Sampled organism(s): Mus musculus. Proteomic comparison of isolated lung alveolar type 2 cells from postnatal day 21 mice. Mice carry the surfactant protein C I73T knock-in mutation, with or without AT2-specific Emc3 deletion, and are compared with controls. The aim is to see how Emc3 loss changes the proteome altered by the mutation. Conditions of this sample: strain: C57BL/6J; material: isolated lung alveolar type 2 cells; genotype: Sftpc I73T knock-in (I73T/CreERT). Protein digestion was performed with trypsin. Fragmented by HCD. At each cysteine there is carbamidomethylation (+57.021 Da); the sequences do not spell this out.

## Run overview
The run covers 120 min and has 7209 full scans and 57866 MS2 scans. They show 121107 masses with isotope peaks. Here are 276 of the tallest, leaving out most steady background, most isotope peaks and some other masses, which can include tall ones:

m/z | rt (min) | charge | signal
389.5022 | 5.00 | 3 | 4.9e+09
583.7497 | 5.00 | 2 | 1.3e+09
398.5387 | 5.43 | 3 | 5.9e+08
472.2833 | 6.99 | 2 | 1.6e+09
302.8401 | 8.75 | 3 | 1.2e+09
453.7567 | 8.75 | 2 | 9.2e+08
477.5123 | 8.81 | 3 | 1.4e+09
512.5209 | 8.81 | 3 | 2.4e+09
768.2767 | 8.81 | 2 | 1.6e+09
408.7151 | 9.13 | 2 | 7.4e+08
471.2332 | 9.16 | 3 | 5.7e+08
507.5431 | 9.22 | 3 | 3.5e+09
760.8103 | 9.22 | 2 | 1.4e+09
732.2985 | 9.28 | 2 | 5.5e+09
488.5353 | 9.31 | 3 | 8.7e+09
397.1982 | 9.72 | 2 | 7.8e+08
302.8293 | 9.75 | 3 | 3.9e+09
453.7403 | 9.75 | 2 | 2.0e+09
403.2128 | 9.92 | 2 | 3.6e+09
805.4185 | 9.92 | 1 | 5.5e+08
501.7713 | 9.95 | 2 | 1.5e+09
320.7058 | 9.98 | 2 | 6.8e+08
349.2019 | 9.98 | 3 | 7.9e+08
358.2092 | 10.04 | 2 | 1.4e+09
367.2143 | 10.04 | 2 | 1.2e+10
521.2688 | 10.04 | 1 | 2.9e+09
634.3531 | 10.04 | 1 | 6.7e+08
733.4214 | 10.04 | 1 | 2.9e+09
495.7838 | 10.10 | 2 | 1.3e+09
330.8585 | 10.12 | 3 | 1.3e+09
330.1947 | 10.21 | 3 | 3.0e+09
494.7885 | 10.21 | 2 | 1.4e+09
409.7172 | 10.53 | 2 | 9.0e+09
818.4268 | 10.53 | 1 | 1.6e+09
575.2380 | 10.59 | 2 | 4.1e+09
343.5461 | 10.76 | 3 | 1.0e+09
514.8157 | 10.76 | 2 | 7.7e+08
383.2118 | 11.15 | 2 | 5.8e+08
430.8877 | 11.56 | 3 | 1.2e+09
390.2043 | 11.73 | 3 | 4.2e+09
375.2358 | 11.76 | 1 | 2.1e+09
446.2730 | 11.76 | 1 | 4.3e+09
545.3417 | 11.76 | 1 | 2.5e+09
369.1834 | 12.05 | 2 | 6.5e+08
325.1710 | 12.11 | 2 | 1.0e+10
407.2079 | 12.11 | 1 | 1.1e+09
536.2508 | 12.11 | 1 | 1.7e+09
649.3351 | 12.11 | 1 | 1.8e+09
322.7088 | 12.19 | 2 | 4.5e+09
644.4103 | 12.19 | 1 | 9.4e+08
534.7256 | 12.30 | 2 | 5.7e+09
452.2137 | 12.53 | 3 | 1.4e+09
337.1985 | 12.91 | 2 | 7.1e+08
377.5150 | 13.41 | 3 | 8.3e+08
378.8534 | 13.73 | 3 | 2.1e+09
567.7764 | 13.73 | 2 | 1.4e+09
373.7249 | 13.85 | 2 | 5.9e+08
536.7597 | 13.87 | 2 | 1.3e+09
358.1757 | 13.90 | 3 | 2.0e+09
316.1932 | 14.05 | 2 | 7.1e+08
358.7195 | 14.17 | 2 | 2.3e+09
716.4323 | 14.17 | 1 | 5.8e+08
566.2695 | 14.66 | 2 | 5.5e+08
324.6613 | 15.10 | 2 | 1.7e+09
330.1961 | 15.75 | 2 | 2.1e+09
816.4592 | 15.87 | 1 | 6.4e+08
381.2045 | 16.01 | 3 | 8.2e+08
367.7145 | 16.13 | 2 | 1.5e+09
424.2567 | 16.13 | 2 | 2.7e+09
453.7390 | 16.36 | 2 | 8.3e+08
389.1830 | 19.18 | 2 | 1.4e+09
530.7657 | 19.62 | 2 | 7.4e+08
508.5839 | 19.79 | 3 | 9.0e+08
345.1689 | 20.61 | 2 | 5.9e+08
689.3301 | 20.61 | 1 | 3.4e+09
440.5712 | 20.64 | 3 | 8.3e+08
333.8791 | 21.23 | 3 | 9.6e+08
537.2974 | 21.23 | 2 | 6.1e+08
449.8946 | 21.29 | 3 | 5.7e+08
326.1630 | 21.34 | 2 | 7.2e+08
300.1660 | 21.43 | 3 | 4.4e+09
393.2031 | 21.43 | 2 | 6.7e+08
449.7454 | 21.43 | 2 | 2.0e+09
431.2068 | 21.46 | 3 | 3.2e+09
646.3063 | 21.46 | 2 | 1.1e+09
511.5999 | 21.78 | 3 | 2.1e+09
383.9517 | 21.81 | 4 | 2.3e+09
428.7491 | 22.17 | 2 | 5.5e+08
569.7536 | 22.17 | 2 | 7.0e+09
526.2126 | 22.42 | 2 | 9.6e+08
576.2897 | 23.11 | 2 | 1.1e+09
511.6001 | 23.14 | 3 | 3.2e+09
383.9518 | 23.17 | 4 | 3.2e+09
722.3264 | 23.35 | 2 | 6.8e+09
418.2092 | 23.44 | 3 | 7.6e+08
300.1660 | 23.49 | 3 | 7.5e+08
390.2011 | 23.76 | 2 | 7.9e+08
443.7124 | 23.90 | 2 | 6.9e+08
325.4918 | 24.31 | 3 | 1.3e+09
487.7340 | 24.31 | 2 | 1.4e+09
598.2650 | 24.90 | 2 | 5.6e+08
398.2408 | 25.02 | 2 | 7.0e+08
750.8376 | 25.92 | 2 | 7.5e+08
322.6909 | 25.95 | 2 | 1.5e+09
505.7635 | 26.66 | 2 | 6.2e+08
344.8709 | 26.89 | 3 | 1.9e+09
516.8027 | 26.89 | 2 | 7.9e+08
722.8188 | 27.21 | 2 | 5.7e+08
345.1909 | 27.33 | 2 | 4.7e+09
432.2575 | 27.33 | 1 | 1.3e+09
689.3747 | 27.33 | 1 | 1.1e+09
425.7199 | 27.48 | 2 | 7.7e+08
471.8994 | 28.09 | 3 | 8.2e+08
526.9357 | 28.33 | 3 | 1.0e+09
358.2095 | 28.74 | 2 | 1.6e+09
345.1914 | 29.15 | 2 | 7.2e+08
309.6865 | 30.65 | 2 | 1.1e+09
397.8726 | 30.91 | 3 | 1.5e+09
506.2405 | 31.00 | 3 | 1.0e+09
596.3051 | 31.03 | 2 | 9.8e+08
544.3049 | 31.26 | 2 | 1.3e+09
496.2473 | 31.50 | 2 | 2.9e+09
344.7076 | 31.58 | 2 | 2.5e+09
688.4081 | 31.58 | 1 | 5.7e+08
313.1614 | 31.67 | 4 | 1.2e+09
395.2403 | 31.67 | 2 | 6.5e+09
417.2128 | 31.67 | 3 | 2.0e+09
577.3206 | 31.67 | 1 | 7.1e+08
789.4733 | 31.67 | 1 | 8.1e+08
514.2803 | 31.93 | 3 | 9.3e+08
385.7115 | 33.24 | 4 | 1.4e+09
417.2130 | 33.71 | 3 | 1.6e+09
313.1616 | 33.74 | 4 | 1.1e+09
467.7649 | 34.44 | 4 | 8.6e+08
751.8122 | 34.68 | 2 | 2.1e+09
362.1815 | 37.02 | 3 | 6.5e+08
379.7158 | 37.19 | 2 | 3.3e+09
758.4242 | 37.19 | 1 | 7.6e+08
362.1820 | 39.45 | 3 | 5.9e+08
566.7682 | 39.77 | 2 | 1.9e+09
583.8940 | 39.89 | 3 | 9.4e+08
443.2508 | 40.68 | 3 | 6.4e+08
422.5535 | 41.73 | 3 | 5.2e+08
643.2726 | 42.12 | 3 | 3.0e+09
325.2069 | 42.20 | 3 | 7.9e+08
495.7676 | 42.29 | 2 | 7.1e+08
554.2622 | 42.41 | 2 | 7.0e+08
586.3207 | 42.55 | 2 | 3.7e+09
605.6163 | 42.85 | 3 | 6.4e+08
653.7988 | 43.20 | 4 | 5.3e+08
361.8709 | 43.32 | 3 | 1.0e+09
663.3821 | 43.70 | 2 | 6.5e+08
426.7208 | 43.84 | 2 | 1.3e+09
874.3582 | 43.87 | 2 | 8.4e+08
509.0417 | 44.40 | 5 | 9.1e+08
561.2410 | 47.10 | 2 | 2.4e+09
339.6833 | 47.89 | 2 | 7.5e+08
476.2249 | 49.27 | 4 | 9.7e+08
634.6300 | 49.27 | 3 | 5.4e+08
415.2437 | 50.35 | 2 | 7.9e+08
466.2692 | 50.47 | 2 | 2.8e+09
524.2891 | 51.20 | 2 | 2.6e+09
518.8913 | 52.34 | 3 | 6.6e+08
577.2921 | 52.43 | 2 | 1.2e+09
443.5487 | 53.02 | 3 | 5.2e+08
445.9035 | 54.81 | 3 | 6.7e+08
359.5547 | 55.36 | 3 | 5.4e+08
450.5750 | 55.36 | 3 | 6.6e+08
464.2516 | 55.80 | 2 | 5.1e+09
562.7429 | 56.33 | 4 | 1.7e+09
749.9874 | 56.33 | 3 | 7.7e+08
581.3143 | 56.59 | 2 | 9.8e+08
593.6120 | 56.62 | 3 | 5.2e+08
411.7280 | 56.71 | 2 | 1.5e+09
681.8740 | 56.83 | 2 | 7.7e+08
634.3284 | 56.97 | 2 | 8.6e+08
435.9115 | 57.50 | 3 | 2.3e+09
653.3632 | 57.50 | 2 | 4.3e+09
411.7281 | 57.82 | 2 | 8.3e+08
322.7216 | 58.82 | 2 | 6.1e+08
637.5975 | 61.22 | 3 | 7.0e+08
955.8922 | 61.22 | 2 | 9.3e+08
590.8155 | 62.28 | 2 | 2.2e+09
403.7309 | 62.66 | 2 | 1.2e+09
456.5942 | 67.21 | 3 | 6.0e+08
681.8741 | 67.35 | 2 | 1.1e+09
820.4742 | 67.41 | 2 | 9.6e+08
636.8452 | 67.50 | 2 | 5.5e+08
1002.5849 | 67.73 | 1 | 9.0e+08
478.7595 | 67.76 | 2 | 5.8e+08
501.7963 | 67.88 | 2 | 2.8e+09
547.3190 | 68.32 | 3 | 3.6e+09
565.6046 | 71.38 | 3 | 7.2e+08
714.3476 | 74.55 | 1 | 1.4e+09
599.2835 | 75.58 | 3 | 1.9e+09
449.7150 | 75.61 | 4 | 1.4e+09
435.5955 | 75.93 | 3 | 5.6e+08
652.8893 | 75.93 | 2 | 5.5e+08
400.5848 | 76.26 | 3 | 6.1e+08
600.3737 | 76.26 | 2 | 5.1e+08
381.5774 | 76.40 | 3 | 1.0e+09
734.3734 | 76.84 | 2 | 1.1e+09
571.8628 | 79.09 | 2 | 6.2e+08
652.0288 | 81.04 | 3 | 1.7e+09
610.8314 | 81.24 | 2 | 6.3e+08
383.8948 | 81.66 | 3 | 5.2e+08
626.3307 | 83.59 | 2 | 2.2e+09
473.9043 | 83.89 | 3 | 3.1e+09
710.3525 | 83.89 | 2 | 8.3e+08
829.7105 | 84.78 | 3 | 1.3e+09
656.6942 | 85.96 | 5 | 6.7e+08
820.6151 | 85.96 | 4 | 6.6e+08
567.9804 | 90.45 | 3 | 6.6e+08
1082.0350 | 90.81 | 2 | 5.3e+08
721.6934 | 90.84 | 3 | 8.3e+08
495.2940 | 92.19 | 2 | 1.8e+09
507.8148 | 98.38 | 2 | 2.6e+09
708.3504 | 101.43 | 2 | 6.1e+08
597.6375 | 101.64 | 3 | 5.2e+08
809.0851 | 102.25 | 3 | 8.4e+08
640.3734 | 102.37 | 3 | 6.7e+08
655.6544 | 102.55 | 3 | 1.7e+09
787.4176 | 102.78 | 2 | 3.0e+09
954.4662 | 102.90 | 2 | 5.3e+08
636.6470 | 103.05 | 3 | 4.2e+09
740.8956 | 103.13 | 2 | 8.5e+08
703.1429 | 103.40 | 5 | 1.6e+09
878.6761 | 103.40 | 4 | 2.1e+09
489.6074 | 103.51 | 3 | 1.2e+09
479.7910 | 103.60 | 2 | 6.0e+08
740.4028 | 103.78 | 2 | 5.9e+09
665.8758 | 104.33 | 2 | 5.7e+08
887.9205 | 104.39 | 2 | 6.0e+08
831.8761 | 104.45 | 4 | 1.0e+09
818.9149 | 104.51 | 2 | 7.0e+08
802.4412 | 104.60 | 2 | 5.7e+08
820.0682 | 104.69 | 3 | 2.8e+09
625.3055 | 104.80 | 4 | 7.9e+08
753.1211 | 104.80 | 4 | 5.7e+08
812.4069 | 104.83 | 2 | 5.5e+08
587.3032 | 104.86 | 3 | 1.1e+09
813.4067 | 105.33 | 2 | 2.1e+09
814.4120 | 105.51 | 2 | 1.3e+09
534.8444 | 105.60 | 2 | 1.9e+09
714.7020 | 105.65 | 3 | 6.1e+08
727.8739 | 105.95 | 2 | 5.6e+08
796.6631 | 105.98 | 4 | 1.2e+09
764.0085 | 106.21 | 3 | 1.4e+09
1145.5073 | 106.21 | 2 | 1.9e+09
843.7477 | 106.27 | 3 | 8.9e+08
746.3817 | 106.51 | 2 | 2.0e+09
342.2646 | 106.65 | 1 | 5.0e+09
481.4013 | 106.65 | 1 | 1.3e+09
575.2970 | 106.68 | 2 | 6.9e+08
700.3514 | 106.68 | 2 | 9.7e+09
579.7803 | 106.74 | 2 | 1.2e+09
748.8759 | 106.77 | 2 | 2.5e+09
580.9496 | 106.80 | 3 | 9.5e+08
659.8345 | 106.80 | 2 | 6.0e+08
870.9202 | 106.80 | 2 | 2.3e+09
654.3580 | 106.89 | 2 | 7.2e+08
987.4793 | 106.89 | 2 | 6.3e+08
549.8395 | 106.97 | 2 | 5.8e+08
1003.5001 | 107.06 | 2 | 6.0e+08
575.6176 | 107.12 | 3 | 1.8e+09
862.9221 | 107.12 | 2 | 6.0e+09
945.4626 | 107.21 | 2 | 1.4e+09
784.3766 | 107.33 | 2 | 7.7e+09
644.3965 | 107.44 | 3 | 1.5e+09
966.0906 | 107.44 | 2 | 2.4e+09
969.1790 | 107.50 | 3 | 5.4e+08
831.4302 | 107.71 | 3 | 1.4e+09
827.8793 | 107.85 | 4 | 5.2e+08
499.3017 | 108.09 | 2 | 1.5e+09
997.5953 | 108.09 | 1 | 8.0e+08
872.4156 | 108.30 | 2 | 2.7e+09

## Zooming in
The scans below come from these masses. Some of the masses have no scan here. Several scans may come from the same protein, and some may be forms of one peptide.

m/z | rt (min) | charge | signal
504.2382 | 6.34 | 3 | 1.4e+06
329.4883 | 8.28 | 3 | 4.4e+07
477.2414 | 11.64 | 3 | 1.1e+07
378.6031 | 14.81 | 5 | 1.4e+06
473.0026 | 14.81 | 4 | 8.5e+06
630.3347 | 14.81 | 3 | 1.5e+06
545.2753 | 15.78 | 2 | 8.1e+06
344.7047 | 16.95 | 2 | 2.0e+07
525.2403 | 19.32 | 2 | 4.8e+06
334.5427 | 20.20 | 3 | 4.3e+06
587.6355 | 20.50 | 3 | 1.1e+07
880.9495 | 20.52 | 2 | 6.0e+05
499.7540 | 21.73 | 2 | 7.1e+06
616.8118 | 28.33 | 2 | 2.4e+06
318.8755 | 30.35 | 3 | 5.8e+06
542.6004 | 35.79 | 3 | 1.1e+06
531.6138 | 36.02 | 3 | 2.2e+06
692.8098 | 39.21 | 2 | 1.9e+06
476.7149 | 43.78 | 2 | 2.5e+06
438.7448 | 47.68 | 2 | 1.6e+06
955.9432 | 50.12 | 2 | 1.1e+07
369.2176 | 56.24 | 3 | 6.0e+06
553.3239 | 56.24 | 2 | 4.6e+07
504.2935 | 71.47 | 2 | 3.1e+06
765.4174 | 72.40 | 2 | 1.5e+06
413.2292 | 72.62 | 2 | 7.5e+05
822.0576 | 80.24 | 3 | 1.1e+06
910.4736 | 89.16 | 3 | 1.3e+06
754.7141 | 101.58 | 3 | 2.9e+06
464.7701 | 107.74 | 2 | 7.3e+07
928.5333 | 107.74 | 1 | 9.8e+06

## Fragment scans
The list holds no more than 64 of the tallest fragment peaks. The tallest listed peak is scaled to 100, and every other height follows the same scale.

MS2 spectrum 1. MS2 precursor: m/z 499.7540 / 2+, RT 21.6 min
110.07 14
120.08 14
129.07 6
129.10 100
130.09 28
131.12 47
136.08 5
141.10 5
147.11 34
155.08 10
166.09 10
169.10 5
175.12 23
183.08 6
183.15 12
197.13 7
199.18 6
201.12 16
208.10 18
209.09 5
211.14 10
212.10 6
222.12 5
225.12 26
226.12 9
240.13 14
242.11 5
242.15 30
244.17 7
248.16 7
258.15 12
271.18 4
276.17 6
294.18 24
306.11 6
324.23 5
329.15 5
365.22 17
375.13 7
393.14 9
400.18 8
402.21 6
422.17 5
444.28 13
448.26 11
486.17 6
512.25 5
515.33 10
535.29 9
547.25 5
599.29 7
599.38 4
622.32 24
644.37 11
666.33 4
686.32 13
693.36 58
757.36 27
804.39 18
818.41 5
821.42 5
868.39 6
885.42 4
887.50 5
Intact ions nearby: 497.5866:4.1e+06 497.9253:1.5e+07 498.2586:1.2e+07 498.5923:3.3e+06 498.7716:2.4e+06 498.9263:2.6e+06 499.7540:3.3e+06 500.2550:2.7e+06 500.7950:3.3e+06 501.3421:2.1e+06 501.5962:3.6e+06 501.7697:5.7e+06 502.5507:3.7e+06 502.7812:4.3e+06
Explained peaks:
mz,ion
147.11,y1
294.18,y2
365.22,y3
512.25,y4
599.29,y5
686.32,y6
757.36,y7
885.42,y8
242.15,b2
129.10,y1-H2O
130.09,y1-NH3
276.17,y2-H2O
448.26,y4-CH4SO
535.29,y5-CH4SO
622.32,y6-CH4SO
693.36,y7-CH4SO
821.42,y8-CH4SO
868.39,y8-NH3
225.12,b2-NH3
306.11,SM[Oxidation]A internal
393.14,ASSM[Oxidation] internal
120.08,imm(F)
Assignment: IQASSM[Oxidation]AFK (99%)

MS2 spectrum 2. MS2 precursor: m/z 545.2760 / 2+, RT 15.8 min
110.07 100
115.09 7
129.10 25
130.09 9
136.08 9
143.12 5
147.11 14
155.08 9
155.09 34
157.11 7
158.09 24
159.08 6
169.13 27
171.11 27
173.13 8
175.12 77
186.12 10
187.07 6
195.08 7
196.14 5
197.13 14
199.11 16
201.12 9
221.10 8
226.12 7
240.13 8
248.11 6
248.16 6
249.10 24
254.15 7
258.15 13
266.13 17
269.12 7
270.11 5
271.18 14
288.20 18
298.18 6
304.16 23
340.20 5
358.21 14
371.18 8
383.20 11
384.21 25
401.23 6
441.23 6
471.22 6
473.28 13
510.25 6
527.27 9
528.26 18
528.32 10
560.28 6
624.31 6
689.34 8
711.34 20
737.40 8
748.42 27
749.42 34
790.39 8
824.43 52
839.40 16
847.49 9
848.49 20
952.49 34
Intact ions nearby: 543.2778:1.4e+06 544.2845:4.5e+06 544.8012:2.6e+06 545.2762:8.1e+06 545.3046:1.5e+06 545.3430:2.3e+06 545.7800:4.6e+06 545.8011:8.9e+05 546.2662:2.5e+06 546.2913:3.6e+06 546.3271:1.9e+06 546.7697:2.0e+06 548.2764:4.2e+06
Explained peaks:
mz,ion
288.20,y2
737.40,y6
824.43,y7
952.49,y8
266.13,b2
271.18,y2-NH3
248.11,b2-H2O
249.10,b2-NH3
471.22,b8-NH3++
110.07,imm(H)
136.08,imm(Y)
Assignment: HQSSAYQRI (99%)

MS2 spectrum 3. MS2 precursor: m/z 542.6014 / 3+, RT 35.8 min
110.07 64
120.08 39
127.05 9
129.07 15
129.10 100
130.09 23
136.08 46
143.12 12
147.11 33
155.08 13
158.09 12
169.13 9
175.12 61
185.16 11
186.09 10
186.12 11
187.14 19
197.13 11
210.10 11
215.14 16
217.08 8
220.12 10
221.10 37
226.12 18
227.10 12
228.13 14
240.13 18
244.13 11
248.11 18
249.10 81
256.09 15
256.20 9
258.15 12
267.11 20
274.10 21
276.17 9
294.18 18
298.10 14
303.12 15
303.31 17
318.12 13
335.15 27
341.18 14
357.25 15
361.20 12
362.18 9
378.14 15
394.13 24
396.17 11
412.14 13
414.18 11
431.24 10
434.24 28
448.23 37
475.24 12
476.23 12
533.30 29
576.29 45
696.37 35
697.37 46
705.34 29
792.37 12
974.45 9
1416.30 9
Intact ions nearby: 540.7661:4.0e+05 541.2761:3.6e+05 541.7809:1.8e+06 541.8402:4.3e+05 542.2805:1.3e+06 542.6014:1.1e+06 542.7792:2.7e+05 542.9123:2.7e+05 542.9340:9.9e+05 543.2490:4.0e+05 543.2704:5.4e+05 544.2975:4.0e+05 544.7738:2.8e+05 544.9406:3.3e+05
Explained peaks:
mz,ion
175.12,y1
335.15,y2
448.23,y3
576.29,y4
705.34,y5
792.37,y6
158.09,y1-NH3
318.12,y2-NH3
248.11,b2-H2O
249.10,b2-NH3
361.20,b3-H2O
362.18,b3-NH3
475.24,b4-H2O
476.23,b4-NH3
110.07,imm(H)
Assignment: QHLNLNNSEQLCR (99%)
Likely also present: GDTLYVGTTR (2+), giving b3 274.10, y4 434.24, y5 533.30, y6 696.37

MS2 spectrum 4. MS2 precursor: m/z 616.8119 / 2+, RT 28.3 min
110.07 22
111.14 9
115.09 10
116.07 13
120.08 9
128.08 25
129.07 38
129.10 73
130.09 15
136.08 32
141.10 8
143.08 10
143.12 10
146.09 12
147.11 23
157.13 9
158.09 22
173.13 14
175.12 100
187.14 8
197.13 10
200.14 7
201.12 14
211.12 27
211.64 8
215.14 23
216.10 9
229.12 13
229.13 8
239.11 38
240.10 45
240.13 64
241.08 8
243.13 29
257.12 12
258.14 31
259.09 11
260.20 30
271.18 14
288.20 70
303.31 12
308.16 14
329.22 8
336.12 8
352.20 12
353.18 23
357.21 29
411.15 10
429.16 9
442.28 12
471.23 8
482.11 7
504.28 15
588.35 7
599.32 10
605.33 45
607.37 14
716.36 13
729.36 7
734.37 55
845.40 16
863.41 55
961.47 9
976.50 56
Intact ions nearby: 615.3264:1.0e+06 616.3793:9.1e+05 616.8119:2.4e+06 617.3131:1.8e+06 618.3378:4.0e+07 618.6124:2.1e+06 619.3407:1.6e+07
Explained peaks:
mz,ion
175.12,y1
288.20,y2
504.28,y4
605.33,y5
734.37,y6
863.41,y7
976.50,y8
257.12,b2
158.09,y1-NH3
271.18,y2-NH3
716.36,y6-H2O
845.40,y7-H2O
239.11,b2-H2O
240.10,b2-NH3
352.20,b3-H2O
353.18,b3-NH3
229.13,a2
215.14,LE-CO internal
241.08,EE-H2O internal
243.13,LE internal
259.09,EE internal
Assignment: QQLEETSEIR (99%)

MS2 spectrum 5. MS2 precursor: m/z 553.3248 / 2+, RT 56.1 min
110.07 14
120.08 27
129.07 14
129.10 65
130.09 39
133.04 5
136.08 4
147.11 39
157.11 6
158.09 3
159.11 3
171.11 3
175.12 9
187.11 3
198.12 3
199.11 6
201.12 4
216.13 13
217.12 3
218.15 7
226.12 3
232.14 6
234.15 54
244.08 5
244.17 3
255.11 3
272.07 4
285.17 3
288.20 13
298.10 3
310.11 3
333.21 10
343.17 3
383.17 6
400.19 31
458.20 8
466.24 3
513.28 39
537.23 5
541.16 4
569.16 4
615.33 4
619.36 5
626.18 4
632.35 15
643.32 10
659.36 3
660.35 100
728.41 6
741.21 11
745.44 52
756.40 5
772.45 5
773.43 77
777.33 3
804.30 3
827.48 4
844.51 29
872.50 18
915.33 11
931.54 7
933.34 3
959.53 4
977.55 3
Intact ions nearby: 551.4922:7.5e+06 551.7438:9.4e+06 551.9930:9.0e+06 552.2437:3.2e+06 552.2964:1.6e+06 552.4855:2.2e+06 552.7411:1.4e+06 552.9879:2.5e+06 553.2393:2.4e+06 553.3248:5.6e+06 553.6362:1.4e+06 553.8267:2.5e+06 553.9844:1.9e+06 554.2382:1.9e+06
Explained peaks:
mz,ion
147.11,y1
234.15,y2
333.21,y3
285.17,b2
400.19,b3
513.28,b4
660.35,b5
773.43,b6
872.50,b7
959.53,b8
129.10,y1-H2O
130.09,y1-NH3
216.13,y2-H2O
217.12,y2-NH3
383.17,b3-NH3
643.32,b5-NH3
756.40,b6-NH3
632.35,a5
745.44,a6
844.51,a7
931.54,a8
159.11,VS-CO internal
187.11,VS internal
120.08,imm(F)
Assignment: RQDLFIVSK (99%)

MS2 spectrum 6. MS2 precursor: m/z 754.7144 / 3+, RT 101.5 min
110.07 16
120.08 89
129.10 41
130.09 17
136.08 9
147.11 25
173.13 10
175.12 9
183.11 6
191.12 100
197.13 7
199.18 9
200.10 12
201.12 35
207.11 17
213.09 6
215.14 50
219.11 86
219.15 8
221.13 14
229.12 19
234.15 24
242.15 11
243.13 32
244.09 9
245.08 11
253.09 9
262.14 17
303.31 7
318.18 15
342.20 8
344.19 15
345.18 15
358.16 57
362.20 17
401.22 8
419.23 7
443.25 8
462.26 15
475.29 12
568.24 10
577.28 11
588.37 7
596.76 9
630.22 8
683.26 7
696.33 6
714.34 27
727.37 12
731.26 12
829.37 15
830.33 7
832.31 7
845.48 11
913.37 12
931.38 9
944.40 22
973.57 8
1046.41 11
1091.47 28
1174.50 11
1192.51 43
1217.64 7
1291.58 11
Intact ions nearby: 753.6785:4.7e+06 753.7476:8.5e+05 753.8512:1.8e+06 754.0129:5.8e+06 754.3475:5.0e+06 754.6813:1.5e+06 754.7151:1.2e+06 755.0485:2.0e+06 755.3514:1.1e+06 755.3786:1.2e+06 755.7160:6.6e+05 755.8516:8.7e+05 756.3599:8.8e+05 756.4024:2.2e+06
Explained peaks:
mz,ion
147.11,y1
234.15,y2
362.20,y3
475.29,y4
588.37,y5
845.48,y7
973.57,y8
1217.64,y10
243.13,b2
358.16,b3
129.10,y1-H2O
130.09,y1-NH3
344.19,y3-H2O
345.18,y3-NH3
829.37,b14-NH3++
215.14,a2
342.20,DLL internal
Assignment: LEDLLQDSMDEKEQLIQSK (99%)

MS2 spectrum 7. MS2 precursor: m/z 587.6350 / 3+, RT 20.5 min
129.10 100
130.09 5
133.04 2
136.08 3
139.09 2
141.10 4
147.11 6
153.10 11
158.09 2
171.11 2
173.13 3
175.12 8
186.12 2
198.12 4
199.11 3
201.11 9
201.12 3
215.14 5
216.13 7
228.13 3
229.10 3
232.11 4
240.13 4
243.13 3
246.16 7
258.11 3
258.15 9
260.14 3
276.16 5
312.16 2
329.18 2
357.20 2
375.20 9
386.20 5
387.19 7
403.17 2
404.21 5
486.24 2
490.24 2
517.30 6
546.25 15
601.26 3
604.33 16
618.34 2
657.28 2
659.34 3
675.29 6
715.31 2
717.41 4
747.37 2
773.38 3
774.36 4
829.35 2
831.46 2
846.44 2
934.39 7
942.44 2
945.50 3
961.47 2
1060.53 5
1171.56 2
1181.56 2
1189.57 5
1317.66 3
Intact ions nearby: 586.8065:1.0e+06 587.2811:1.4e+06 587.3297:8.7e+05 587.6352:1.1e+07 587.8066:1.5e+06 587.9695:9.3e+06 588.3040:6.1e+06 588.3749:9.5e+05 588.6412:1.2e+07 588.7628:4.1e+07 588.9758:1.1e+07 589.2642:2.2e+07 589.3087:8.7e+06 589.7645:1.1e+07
Explained peaks:
mz,ion
147.11,y1
276.16,y2
404.21,y3
517.30,y4
604.33,y5
717.41,y6
831.46,y7
945.50,y8
1060.53,y9
1189.57,y10
1317.66,y11
659.34,y11++
773.38,y13++
216.13,b2
129.10,y1-H2O
130.09,y1-NH3
258.15,y2-H2O
386.20,y3-H2O
387.19,y3-NH3
1171.56,y10-H2O
198.12,b2-H2O
199.11,b2-NH3
329.18,SLQ internal
357.20,KPM internal
486.24,PMKE internal
601.26,PMKED internal
715.31,PMKEDN internal
Assignment: SKPMKEDNNLSLQEK (99%)

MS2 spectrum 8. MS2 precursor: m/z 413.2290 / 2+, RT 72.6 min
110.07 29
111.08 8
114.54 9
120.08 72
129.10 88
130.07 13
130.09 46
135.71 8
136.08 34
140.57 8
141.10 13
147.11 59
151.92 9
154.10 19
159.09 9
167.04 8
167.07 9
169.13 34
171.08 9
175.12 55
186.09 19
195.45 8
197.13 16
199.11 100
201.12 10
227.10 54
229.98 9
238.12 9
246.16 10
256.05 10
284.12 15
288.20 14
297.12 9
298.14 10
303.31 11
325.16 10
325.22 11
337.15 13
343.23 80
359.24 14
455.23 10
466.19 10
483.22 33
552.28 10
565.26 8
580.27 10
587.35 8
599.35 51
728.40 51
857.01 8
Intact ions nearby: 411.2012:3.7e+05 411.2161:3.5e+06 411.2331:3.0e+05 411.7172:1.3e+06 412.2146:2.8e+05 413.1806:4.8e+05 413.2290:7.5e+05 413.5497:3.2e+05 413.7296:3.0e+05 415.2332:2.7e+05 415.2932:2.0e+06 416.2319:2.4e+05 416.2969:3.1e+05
Explained peaks:
mz,ion
147.11,y1
343.23,y3
599.35,y6
728.40,y7
227.10,b2
284.12,b3
483.22,b5
580.27,b6
129.10,y1-H2O
130.09,y1-NH3
325.22,y3-H2O
466.19,b5-NH3
199.11,a2
455.23,a5
552.28,a6
169.13,PV-CO internal
186.09,GQ internal
197.13,PV internal
Assignment: PEGQAPVK (99%)

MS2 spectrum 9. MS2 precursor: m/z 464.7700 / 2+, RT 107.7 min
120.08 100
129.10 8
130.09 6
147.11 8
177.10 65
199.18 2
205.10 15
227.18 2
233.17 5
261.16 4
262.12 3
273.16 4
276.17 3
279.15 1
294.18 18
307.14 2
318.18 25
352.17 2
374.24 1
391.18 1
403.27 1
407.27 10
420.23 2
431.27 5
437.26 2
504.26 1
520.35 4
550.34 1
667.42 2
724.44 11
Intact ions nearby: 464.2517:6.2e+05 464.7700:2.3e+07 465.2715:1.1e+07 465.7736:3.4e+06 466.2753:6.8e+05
Explained peaks:
mz,ion
147.11,y1
294.18,y2
407.27,y3
520.35,y4
667.42,y5
724.44,y6
205.10,b2
262.12,b3
129.10,y1-H2O
130.09,y1-NH3
276.17,y2-H2O
391.18,b4-H2O
504.26,b5-H2O
177.10,a2
199.18,IL-CO internal
227.18,IL internal
233.17,FI-CO internal
261.16,FI internal
318.18,GFI internal
352.17,FGF internal
374.24,FIL internal
431.27,GFIL internal
120.08,imm(F)
Assignment: GFGFILFK (99%)

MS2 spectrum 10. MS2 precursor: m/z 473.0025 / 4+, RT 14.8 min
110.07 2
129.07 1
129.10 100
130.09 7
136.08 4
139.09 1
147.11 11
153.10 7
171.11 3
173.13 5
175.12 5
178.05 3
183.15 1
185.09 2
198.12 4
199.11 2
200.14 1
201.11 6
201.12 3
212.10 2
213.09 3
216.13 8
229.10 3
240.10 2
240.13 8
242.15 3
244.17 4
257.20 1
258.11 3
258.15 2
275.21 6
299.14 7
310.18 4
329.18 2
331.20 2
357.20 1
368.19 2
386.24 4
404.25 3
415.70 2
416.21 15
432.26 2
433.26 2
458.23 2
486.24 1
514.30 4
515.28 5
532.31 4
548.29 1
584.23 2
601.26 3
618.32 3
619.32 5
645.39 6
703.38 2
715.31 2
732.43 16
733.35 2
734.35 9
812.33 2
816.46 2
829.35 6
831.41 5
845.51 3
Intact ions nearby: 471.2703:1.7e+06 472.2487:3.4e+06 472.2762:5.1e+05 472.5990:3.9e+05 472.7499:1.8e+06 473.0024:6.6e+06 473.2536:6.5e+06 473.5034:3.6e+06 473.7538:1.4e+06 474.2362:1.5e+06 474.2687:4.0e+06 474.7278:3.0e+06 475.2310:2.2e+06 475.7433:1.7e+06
Against scan 7, this peptide measures about 128.10 Da heavier. Recurring here: scan 7's b2 and y1. Shifted by that mass: scan 7's y2 to 404.25 (y3 here), y3 to 532.31 (y4 here), y4 to 645.39 (y5 here), y5 to 732.43 (y6 here), y6 to 845.51 (y7 here).
Explained peaks:
mz,ion
147.11,y1
275.21,y2
404.25,y3
532.31,y4
645.39,y5
732.43,y6
845.51,y7
216.13,b2
129.10,y1-H2O
130.09,y1-NH3
257.20,y2-H2O
386.24,y3-H2O
514.30,y4-H2O
515.28,y4-NH3
258.15,y4-NH3++
198.12,b2-H2O
199.11,b2-NH3
329.18,SLQ internal
357.20,KPM internal
458.23,SLQE internal
486.24,PMKE internal
601.26,PMKED internal
715.31,PMKEDN internal
Assignment: SKPMKEDNNLSLQEKK (99%)

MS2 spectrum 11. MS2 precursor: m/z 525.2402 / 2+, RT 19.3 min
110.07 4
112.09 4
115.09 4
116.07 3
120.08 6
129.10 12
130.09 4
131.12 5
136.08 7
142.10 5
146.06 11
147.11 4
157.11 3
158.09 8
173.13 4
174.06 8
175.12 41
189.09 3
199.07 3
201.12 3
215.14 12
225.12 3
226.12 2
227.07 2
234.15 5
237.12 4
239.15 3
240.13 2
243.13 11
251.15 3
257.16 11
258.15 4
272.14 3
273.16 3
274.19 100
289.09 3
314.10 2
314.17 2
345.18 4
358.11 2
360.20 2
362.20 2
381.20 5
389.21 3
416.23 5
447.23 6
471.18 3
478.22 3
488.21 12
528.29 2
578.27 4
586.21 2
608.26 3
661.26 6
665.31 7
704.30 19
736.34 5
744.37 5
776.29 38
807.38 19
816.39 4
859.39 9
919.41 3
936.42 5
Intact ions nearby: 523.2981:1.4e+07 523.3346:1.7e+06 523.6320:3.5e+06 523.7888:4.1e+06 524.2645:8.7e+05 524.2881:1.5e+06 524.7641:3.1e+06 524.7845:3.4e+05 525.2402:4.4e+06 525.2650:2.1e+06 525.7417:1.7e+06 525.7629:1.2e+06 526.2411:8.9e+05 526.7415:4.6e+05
Explained peaks:
mz,ion
175.12,y1
274.19,y2
389.21,y3
273.16,y4++
381.20,y6++
174.06,b1
289.09,b2
661.26,b5
776.29,b6
157.11,y1-H2O
158.09,y1-NH3
257.16,y2-NH3
528.29,y4-NH3
744.37,y6-NH3
859.39,y7-NH3
358.11,b3-H2O
146.06,a1
272.14,RD internal
488.21,DSER internal
112.09,imm(R-NH3)
Assignment: [Acetyl]-MDSERDVR (99%)

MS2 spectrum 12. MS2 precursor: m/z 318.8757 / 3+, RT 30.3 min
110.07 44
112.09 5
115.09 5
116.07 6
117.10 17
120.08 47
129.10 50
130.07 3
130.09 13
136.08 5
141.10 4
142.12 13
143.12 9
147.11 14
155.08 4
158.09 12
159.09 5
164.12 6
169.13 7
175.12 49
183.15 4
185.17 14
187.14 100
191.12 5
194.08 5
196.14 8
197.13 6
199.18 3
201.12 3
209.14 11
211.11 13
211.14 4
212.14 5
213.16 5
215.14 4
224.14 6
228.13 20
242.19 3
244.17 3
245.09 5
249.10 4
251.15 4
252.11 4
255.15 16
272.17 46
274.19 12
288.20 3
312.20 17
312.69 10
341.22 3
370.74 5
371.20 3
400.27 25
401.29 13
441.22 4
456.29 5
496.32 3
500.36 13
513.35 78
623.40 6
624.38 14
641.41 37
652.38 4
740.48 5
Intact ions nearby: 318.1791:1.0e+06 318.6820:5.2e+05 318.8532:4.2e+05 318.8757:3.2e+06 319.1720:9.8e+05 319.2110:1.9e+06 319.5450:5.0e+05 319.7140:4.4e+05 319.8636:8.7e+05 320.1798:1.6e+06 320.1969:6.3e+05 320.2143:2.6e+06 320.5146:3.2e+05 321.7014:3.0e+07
Explained peaks:
mz,ion
175.12,y1
272.17,y2
400.27,y3
513.35,y4
641.41,y5
740.48,y6
370.74,y6++
215.14,b2
158.09,y1-NH3
255.15,y2-NH3
496.32,y4-NH3
624.38,y5-NH3
312.69,y5-NH3++
197.13,b2-H2O
187.14,a2
185.17,IV-CO internal
213.16,IV internal
228.13,VQ internal
242.19,LK internal
341.22,IVQ internal
112.09,imm(R-NH3)
Assignment: TIVQLKPR (99%)

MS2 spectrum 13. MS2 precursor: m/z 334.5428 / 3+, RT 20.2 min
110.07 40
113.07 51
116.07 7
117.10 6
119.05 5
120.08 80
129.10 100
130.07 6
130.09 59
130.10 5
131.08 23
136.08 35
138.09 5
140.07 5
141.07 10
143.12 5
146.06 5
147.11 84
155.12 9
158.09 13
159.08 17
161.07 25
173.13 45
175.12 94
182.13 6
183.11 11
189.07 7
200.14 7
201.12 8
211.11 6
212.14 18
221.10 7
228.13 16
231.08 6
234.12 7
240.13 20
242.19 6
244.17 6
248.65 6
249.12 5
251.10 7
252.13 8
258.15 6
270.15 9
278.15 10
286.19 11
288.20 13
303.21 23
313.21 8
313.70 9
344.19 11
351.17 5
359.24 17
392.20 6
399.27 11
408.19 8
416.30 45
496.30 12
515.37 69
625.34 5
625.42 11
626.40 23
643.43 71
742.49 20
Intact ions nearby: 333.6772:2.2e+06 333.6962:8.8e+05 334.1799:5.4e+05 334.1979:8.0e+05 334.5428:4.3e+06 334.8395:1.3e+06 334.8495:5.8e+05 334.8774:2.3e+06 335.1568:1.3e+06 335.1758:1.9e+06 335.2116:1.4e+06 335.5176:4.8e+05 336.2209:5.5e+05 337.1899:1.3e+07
Explained peaks:
mz,ion
175.12,y1
303.21,y2
416.30,y3
515.37,y4
643.43,y5
742.49,y6
159.08,b2
158.09,y1-NH3
286.19,y2-NH3
399.27,y3-NH3
200.14,y3-NH3++
626.40,y5-NH3
313.70,y5-NH3++
141.07,b2-H2O
131.08,a2
240.13,GTV-H2O internal
258.15,GTV internal
Assignment: TGTVQVLKR (99%)

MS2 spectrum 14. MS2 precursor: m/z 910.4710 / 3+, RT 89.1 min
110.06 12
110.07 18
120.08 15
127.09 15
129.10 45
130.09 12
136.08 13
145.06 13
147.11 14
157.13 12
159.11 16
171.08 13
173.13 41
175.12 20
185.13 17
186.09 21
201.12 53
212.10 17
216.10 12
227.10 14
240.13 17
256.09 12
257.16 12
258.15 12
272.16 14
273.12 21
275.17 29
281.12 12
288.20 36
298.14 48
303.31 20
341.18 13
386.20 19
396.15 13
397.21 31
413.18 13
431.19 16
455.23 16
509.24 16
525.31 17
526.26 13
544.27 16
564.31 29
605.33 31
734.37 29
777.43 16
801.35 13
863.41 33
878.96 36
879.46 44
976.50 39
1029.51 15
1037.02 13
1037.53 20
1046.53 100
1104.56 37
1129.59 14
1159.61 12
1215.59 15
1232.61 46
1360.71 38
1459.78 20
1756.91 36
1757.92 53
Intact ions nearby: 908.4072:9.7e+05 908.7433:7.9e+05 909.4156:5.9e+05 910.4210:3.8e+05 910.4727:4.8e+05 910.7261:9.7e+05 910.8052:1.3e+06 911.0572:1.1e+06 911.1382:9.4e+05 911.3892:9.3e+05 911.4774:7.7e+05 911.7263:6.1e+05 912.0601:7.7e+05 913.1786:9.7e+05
Compared with scan 4, this peptide measures about 1496.78 Da heavier. Recurring here: scan 4's y1, y2, y5, y6, y7 and y8.
Explained peaks:
mz,ion
175.12,y1
288.20,y2
605.33,y5
734.37,y6
863.41,y7
976.50,y8
1104.56,y9
1232.61,y10
1360.71,y11
1459.78,y12
1756.91,y15
878.96,y15++
1037.02,y18++
201.12,b2
258.15,b3
386.20,b4
544.27,b6
1215.59,y10-NH3
240.13,b3-H2O
455.23,b5-H2O
526.26,b6-H2O
173.13,a2
145.06,SG internal
157.13,AI-CO internal
185.13,AI internal
186.09,GQ internal
216.10,QS internal
227.10,PE internal
257.16,KQ internal
272.16,SAI internal
273.12,SGQ internal
298.14,PEA internal
397.21,PEAV internal
525.31,PEAVK internal
879.46,y15++ isotope
1037.53,y18++ isotope
1757.92,y15 isotope
Assignment: LSGQSAISTQPEAVKQQLEETSEIR (99%)

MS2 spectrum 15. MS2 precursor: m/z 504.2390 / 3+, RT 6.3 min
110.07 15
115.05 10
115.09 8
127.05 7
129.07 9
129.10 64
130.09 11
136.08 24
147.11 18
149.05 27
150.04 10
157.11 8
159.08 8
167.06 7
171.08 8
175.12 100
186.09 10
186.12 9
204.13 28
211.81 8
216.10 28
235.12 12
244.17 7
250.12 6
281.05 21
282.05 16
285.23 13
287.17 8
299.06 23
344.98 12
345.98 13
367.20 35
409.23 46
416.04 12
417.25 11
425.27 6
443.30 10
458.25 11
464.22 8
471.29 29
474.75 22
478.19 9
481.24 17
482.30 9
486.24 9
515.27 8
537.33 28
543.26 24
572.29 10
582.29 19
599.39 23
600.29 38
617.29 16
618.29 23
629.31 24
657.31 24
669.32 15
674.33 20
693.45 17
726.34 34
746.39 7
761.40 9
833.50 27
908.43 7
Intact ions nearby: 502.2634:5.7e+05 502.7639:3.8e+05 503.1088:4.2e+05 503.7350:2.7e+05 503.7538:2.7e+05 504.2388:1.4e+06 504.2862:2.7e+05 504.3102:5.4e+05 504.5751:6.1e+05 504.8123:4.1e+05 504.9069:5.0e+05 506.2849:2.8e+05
Explained peaks:
mz,ion
147.11,y1
204.13,y2
367.20,y3
481.24,y4
582.29,y5
669.32,y6
726.34,y7
486.24,b5
543.26,b6
600.29,b7
657.31,b8
129.10,y1-H2O
130.09,y1-NH3
186.12,y2-H2O
464.22,y4-NH3
458.25,a5
515.27,a6
572.29,a7
629.31,a8
136.08,imm(Y)
Assignment: GNR[Methyl]GSGGGQGSTNYGK (75%)

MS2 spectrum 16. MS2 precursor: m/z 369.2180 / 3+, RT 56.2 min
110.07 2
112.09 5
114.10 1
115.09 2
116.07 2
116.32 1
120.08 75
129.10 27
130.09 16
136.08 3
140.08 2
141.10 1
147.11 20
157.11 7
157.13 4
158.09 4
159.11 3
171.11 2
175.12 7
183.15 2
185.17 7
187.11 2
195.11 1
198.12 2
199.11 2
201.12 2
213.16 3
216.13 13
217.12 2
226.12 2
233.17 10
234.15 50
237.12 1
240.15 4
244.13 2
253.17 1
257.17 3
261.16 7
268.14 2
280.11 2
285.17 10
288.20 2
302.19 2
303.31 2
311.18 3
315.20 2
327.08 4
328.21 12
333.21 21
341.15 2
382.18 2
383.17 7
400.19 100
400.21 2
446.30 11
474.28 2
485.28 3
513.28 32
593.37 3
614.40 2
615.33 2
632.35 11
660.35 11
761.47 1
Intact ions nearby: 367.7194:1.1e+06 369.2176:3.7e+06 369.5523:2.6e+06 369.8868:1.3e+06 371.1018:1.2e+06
Same neutral mass as scan 5, at another charge and at about the same time. The peaks in common include scan 5's b2, b3, b4, b5, y1, y2 and y3.
Explained peaks:
mz,ion
147.11,y1
234.15,y2
333.21,y3
446.30,y4
593.37,y5
285.17,b2
400.19,b3
513.28,b4
660.35,b5
129.10,y1-H2O
130.09,y1-NH3
216.13,y2-H2O
217.12,y2-NH3
315.20,y3-H2O
268.14,b2-NH3
382.18,b3-H2O
383.17,b3-NH3
257.17,a2
485.28,a4
632.35,a5
159.11,VS-CO internal
185.17,IV-CO internal
187.11,VS internal
213.16,IV internal
233.17,LF-CO internal
261.16,LF internal
112.09,imm(R-NH3)
120.08,imm(F)
Assignment: RQDLFIVSK (99%)

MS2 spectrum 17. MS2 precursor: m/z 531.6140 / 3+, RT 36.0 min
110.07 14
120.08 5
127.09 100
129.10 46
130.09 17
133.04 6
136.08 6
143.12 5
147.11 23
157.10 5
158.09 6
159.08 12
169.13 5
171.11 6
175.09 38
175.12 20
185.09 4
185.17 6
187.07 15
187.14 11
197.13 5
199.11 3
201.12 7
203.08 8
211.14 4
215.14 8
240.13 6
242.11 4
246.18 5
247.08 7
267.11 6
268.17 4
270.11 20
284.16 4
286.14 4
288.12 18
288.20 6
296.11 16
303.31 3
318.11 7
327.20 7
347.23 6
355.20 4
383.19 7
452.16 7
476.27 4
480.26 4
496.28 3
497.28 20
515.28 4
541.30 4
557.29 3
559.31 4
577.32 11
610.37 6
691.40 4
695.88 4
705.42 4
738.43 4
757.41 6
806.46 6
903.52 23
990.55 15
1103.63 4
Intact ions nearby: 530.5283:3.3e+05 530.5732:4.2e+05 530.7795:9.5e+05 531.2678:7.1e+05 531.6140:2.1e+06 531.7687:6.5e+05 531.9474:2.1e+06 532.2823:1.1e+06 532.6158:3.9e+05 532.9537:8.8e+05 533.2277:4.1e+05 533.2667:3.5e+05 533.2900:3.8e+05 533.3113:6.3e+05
Explained peaks:
mz,ion
147.11,y1
246.18,y2
347.23,y3
476.27,y4
577.32,y5
705.42,y6
806.46,y7
903.52,y8
990.55,y9
1103.63,y10
695.88,y13++
203.08,b2
318.11,b3
129.10,y1-H2O
130.09,y1-NH3
559.31,y5-H2O
175.09,a2
270.11,DAT-H2O internal
286.14,SPT internal
288.12,DAT internal
327.20,PTK internal
557.29,PTKTE internal
Assignment: AMDATLSPTKTETVK (99%)

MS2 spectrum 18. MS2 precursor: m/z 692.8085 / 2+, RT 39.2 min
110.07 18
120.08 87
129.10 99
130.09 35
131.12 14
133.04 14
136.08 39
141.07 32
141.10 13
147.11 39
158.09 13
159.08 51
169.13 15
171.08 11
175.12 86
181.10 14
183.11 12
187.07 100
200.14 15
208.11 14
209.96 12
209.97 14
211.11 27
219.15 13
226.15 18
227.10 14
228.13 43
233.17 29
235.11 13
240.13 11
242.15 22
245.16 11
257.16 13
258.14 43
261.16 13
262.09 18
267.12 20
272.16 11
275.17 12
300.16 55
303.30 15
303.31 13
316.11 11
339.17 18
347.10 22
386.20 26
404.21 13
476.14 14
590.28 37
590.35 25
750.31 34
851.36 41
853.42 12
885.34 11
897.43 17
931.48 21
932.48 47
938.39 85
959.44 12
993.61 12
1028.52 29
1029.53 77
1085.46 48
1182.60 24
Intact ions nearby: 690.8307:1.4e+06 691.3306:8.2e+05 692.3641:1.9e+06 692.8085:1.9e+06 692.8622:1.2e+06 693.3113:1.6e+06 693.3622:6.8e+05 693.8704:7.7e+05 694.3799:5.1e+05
Explained peaks:
mz,ion
147.11,y1
275.17,y2
404.21,y3
590.28,y5
750.31,y6
851.36,y7
938.39,y8
1085.46,y9
187.07,b2
300.16,b3
129.10,y1-H2O
130.09,y1-NH3
257.16,y2-H2O
258.14,y2-NH3
386.20,y3-H2O
159.08,a2
272.16,a3
316.11,GEE internal
347.10,CGE internal
476.14,CGEE internal
120.08,imm(F)
133.04,imm(C(cam))
Assignment: GEIFSTCGEEQK (99%)

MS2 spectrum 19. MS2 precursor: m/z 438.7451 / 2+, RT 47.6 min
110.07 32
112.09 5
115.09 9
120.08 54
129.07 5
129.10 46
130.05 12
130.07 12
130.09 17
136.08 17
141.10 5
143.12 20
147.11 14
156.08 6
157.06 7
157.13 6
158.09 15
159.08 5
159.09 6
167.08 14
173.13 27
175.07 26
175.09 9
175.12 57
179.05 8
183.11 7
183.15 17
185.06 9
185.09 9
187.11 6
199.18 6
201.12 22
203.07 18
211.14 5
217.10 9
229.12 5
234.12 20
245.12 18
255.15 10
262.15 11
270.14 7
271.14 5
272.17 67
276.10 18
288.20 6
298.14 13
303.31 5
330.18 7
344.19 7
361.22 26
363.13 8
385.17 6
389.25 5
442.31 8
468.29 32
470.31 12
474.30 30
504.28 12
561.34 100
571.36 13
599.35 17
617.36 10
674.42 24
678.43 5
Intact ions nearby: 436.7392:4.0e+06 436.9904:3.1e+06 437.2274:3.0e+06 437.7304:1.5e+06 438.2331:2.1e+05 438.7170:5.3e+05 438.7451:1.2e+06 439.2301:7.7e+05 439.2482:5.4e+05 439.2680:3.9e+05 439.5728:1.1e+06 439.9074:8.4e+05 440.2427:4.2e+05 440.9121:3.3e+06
Explained peaks:
mz,ion
175.12,y1
262.15,y2
361.22,y3
474.30,y4
561.34,y5
674.42,y6
203.07,b2
158.09,y1-NH3
245.12,y2-NH3
344.19,y3-NH3
185.06,b2-H2O
298.14,b3-H2O
385.17,b4-H2O
175.07,a2
112.09,imm(R-NH3)
Assignment: DSLSLVSR (99%)

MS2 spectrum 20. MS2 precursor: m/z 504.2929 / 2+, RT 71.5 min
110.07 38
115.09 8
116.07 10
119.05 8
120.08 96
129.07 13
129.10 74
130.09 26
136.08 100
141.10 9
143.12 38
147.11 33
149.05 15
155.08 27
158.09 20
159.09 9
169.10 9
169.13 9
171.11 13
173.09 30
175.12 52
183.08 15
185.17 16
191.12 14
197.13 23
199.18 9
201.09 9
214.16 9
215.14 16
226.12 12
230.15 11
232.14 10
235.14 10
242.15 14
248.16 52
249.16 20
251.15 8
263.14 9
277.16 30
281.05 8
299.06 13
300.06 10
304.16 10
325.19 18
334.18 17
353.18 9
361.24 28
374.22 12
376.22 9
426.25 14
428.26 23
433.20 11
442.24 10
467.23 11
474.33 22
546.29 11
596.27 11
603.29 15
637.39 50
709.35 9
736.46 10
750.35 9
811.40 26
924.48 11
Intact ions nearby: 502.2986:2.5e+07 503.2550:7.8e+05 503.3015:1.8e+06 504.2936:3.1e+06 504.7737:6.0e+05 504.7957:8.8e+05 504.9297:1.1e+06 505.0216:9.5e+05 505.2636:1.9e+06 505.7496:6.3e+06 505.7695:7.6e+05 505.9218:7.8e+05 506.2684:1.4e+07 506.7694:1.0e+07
Explained peaks:
mz,ion
147.11,y1
248.16,y2
361.24,y3
474.33,y4
637.39,y5
736.46,y6
201.09,b2
129.10,y1-H2O
130.09,y1-NH3
230.15,y2-H2O
183.08,b2-H2O
353.18,b4-H2O
173.09,a2
242.15,AAV internal
334.18,AVY internal
376.22,VYL internal
136.08,imm(Y)
Assignment: EAAVYLLTK (99%)

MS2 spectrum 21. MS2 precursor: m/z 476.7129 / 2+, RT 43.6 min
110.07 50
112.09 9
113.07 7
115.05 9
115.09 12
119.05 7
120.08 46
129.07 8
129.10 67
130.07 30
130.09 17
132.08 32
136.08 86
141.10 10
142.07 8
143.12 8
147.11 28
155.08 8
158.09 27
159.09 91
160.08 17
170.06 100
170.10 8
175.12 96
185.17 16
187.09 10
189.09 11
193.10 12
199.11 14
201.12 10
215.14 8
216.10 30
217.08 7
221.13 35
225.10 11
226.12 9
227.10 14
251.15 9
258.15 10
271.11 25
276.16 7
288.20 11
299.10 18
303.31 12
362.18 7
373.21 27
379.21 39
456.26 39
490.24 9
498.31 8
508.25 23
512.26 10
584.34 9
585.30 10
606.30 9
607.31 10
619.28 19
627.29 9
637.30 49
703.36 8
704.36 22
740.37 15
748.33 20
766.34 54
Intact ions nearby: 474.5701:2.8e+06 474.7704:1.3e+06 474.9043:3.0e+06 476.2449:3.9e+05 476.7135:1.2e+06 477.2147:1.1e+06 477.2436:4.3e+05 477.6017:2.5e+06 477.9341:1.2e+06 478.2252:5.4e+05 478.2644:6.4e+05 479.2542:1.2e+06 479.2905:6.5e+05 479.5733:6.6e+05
Explained peaks:
mz,ion
175.12,y1
379.21,y3
508.25,y4
637.30,y5
766.34,y6
158.09,y1-NH3
362.18,y3-NH3
490.24,y4-H2O
619.28,y5-H2O
748.33,y6-H2O
112.09,imm(R-NH3)
120.08,imm(F)
159.09,imm(W)
Assignment: WEEEGFR (99%)

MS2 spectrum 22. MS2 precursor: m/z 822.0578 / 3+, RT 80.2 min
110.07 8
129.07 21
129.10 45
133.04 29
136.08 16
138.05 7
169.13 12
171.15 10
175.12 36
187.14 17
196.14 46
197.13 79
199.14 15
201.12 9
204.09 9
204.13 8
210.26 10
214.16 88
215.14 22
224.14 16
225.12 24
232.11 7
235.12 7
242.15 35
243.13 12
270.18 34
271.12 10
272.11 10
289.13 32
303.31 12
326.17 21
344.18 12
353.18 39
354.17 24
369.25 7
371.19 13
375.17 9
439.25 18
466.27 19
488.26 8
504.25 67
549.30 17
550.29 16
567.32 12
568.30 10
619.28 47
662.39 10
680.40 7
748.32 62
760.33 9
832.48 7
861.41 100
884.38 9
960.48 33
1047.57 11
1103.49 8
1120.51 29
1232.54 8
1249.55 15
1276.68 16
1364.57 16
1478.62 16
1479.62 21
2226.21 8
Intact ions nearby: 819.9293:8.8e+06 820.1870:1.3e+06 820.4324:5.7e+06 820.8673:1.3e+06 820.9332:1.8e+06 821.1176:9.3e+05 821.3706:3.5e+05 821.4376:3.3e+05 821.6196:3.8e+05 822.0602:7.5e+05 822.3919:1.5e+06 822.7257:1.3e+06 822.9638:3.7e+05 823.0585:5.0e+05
Explained peaks:
mz,ion
175.12,y1
504.25,y4
619.28,y5
748.32,y6
861.41,y7
960.48,y8
1120.51,y9
1249.55,y10
1364.57,y11
1478.62,y12
242.15,b2
371.19,b3
1103.49,y9-NH3
224.14,b2-H2O
225.12,b2-NH3
353.18,b3-H2O
354.17,b3-NH3
466.27,b4-H2O
567.32,b5-H2O
568.30,b5-NH3
680.40,b6-H2O
214.16,a2
187.14,IT-CO internal
197.13,IT-H2O internal
215.14,IT internal
243.13,IE internal
289.13,CK internal
326.17,EIT-H2O internal
344.18,EIT internal
375.17,TIC internal
488.26,ITIC internal
133.04,imm(C(cam))
1479.62,y12 isotope
Assignment: QIEITICKNDECVLEDNSQR (99%)

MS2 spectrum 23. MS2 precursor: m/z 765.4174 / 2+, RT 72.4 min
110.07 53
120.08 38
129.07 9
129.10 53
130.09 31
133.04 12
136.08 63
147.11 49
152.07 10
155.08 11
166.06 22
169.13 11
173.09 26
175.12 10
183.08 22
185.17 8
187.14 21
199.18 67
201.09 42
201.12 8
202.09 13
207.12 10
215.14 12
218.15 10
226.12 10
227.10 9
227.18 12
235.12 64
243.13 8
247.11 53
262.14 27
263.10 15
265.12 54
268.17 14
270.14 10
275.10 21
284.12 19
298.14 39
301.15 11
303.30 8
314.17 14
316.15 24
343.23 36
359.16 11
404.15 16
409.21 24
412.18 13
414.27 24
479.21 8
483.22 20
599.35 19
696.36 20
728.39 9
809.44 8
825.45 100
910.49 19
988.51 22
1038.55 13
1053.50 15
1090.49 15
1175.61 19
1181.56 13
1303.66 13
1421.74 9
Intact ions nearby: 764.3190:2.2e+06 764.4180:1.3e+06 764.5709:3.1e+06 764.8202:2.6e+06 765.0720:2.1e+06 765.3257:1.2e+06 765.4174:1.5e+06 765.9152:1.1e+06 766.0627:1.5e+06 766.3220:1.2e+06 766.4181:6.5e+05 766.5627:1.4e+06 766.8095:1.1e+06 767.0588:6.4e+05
Compared with scan 8, this peptide measures about 704.38 Da heavier. Recurring here: that scan's y1, y3, y6 and y7.
Explained peaks:
mz,ion
147.11,y1
343.23,y3
414.27,y4
599.35,y6
728.39,y7
825.45,y8
1303.66,y12
227.18,b2
129.10,y1-H2O
130.09,y1-NH3
199.18,a2
268.17,APV internal
284.12,PEG internal
298.14,IN[Deamidated]S-H2O internal
316.15,IN[Deamidated]S internal
412.18,PEGQ internal
479.21,N[Deamidated]SLY internal
483.22,PEGQA internal
136.08,imm(Y)
Assignment: LIN[Deamidated]SLYPEGQAPVK (98%)

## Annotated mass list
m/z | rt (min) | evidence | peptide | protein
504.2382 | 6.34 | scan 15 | GNR[Methyl]GSGGGQGSTNYGK (uncertain) | Hnrnpab, if the peptide is right
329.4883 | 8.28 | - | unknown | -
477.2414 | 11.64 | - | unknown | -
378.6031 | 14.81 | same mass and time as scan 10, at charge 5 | SKPMKEDNNLSLQEKK | Iqgap1
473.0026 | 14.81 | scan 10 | SKPMKEDNNLSLQEKK | Iqgap1
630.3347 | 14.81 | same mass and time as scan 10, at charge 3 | SKPMKEDNNLSLQEKK | Iqgap1
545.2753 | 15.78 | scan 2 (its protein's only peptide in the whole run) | HQSSAYQRI | Lamp3 (rests on one peptide)
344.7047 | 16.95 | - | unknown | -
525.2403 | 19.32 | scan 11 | [Acetyl]-MDSERDVR | Uap1l1
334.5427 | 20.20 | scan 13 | TGTVQVLKR | Macf1
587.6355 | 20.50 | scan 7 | SKPMKEDNNLSLQEK | Iqgap1
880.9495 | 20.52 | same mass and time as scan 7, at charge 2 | SKPMKEDNNLSLQEK | Iqgap1
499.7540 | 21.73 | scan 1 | IQASSM[Oxidation]AFK | Tagln2
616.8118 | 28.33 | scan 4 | QQLEETSEIR | Macf1
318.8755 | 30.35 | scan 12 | TIVQLKPR | Macf1
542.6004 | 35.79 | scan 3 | QHLNLNNSEQLCR | Abhd16a
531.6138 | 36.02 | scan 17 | AMDATLSPTKTETVK | Macf1
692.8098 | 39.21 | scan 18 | GEIFSTCGEEQK | Macf1
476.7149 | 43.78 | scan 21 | WEEEGFR | Uap1l1
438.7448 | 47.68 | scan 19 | DSLSLVSR | Macf1
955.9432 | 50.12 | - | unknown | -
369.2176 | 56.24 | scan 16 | RQDLFIVSK | Akr1b1
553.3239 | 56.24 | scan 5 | RQDLFIVSK | Akr1b1
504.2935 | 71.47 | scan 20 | EAAVYLLTK | Macf1
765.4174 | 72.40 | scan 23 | LIN[Deamidated]SLYPEGQAPVK | Tagln2
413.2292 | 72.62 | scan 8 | PEGQAPVK | Tagln2
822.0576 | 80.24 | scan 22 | QIEITICKNDECVLEDNSQR | Macf1
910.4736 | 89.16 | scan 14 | LSGQSAISTQPEAVKQQLEETSEIR | Macf1
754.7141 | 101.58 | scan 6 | LEDLLQDSMDEKEQLIQSK | Macf1
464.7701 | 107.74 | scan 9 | GFGFILFK | Hnrnpab
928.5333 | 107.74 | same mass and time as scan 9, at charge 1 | GFGFILFK | Hnrnpab

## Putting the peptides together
- Scans 1, 8 and 23: 3 peptides of Transgelin-2 (Tagln2, Q9WVA4). These scans cover residues 65-78 and 80-88 of its 199 residues.
- Scans 4, 6, 12, 13, 14, 17, 18, 19, 20 and 22: 10 peptides of Microtubule-actin cross-linking factor 1, isoforms 1/2/3/4 (Macf1, Q9QXZ0). These scans cover residues 824-842, 854-861, 881-900, 1622-1629, 2482-2490, 4452-4466, 4670-4694, 5695-5706 and 6671-6679 of its 7354 residues.
- Scans 7 and 10: 2 peptides of Ras GTPase-activating-like protein IQGAP1 (Iqgap1, Q9JKF1). These scans cover residues 1441-1456 of its 1657 residues.
- Scans 11 and 21: 2 peptides of UDP-N-acetylhexosamine pyrophosphorylase-like protein 1 (Uap1l1, Q3TW96). These scans cover residues 1-8 and 93-99 of its 507 residues.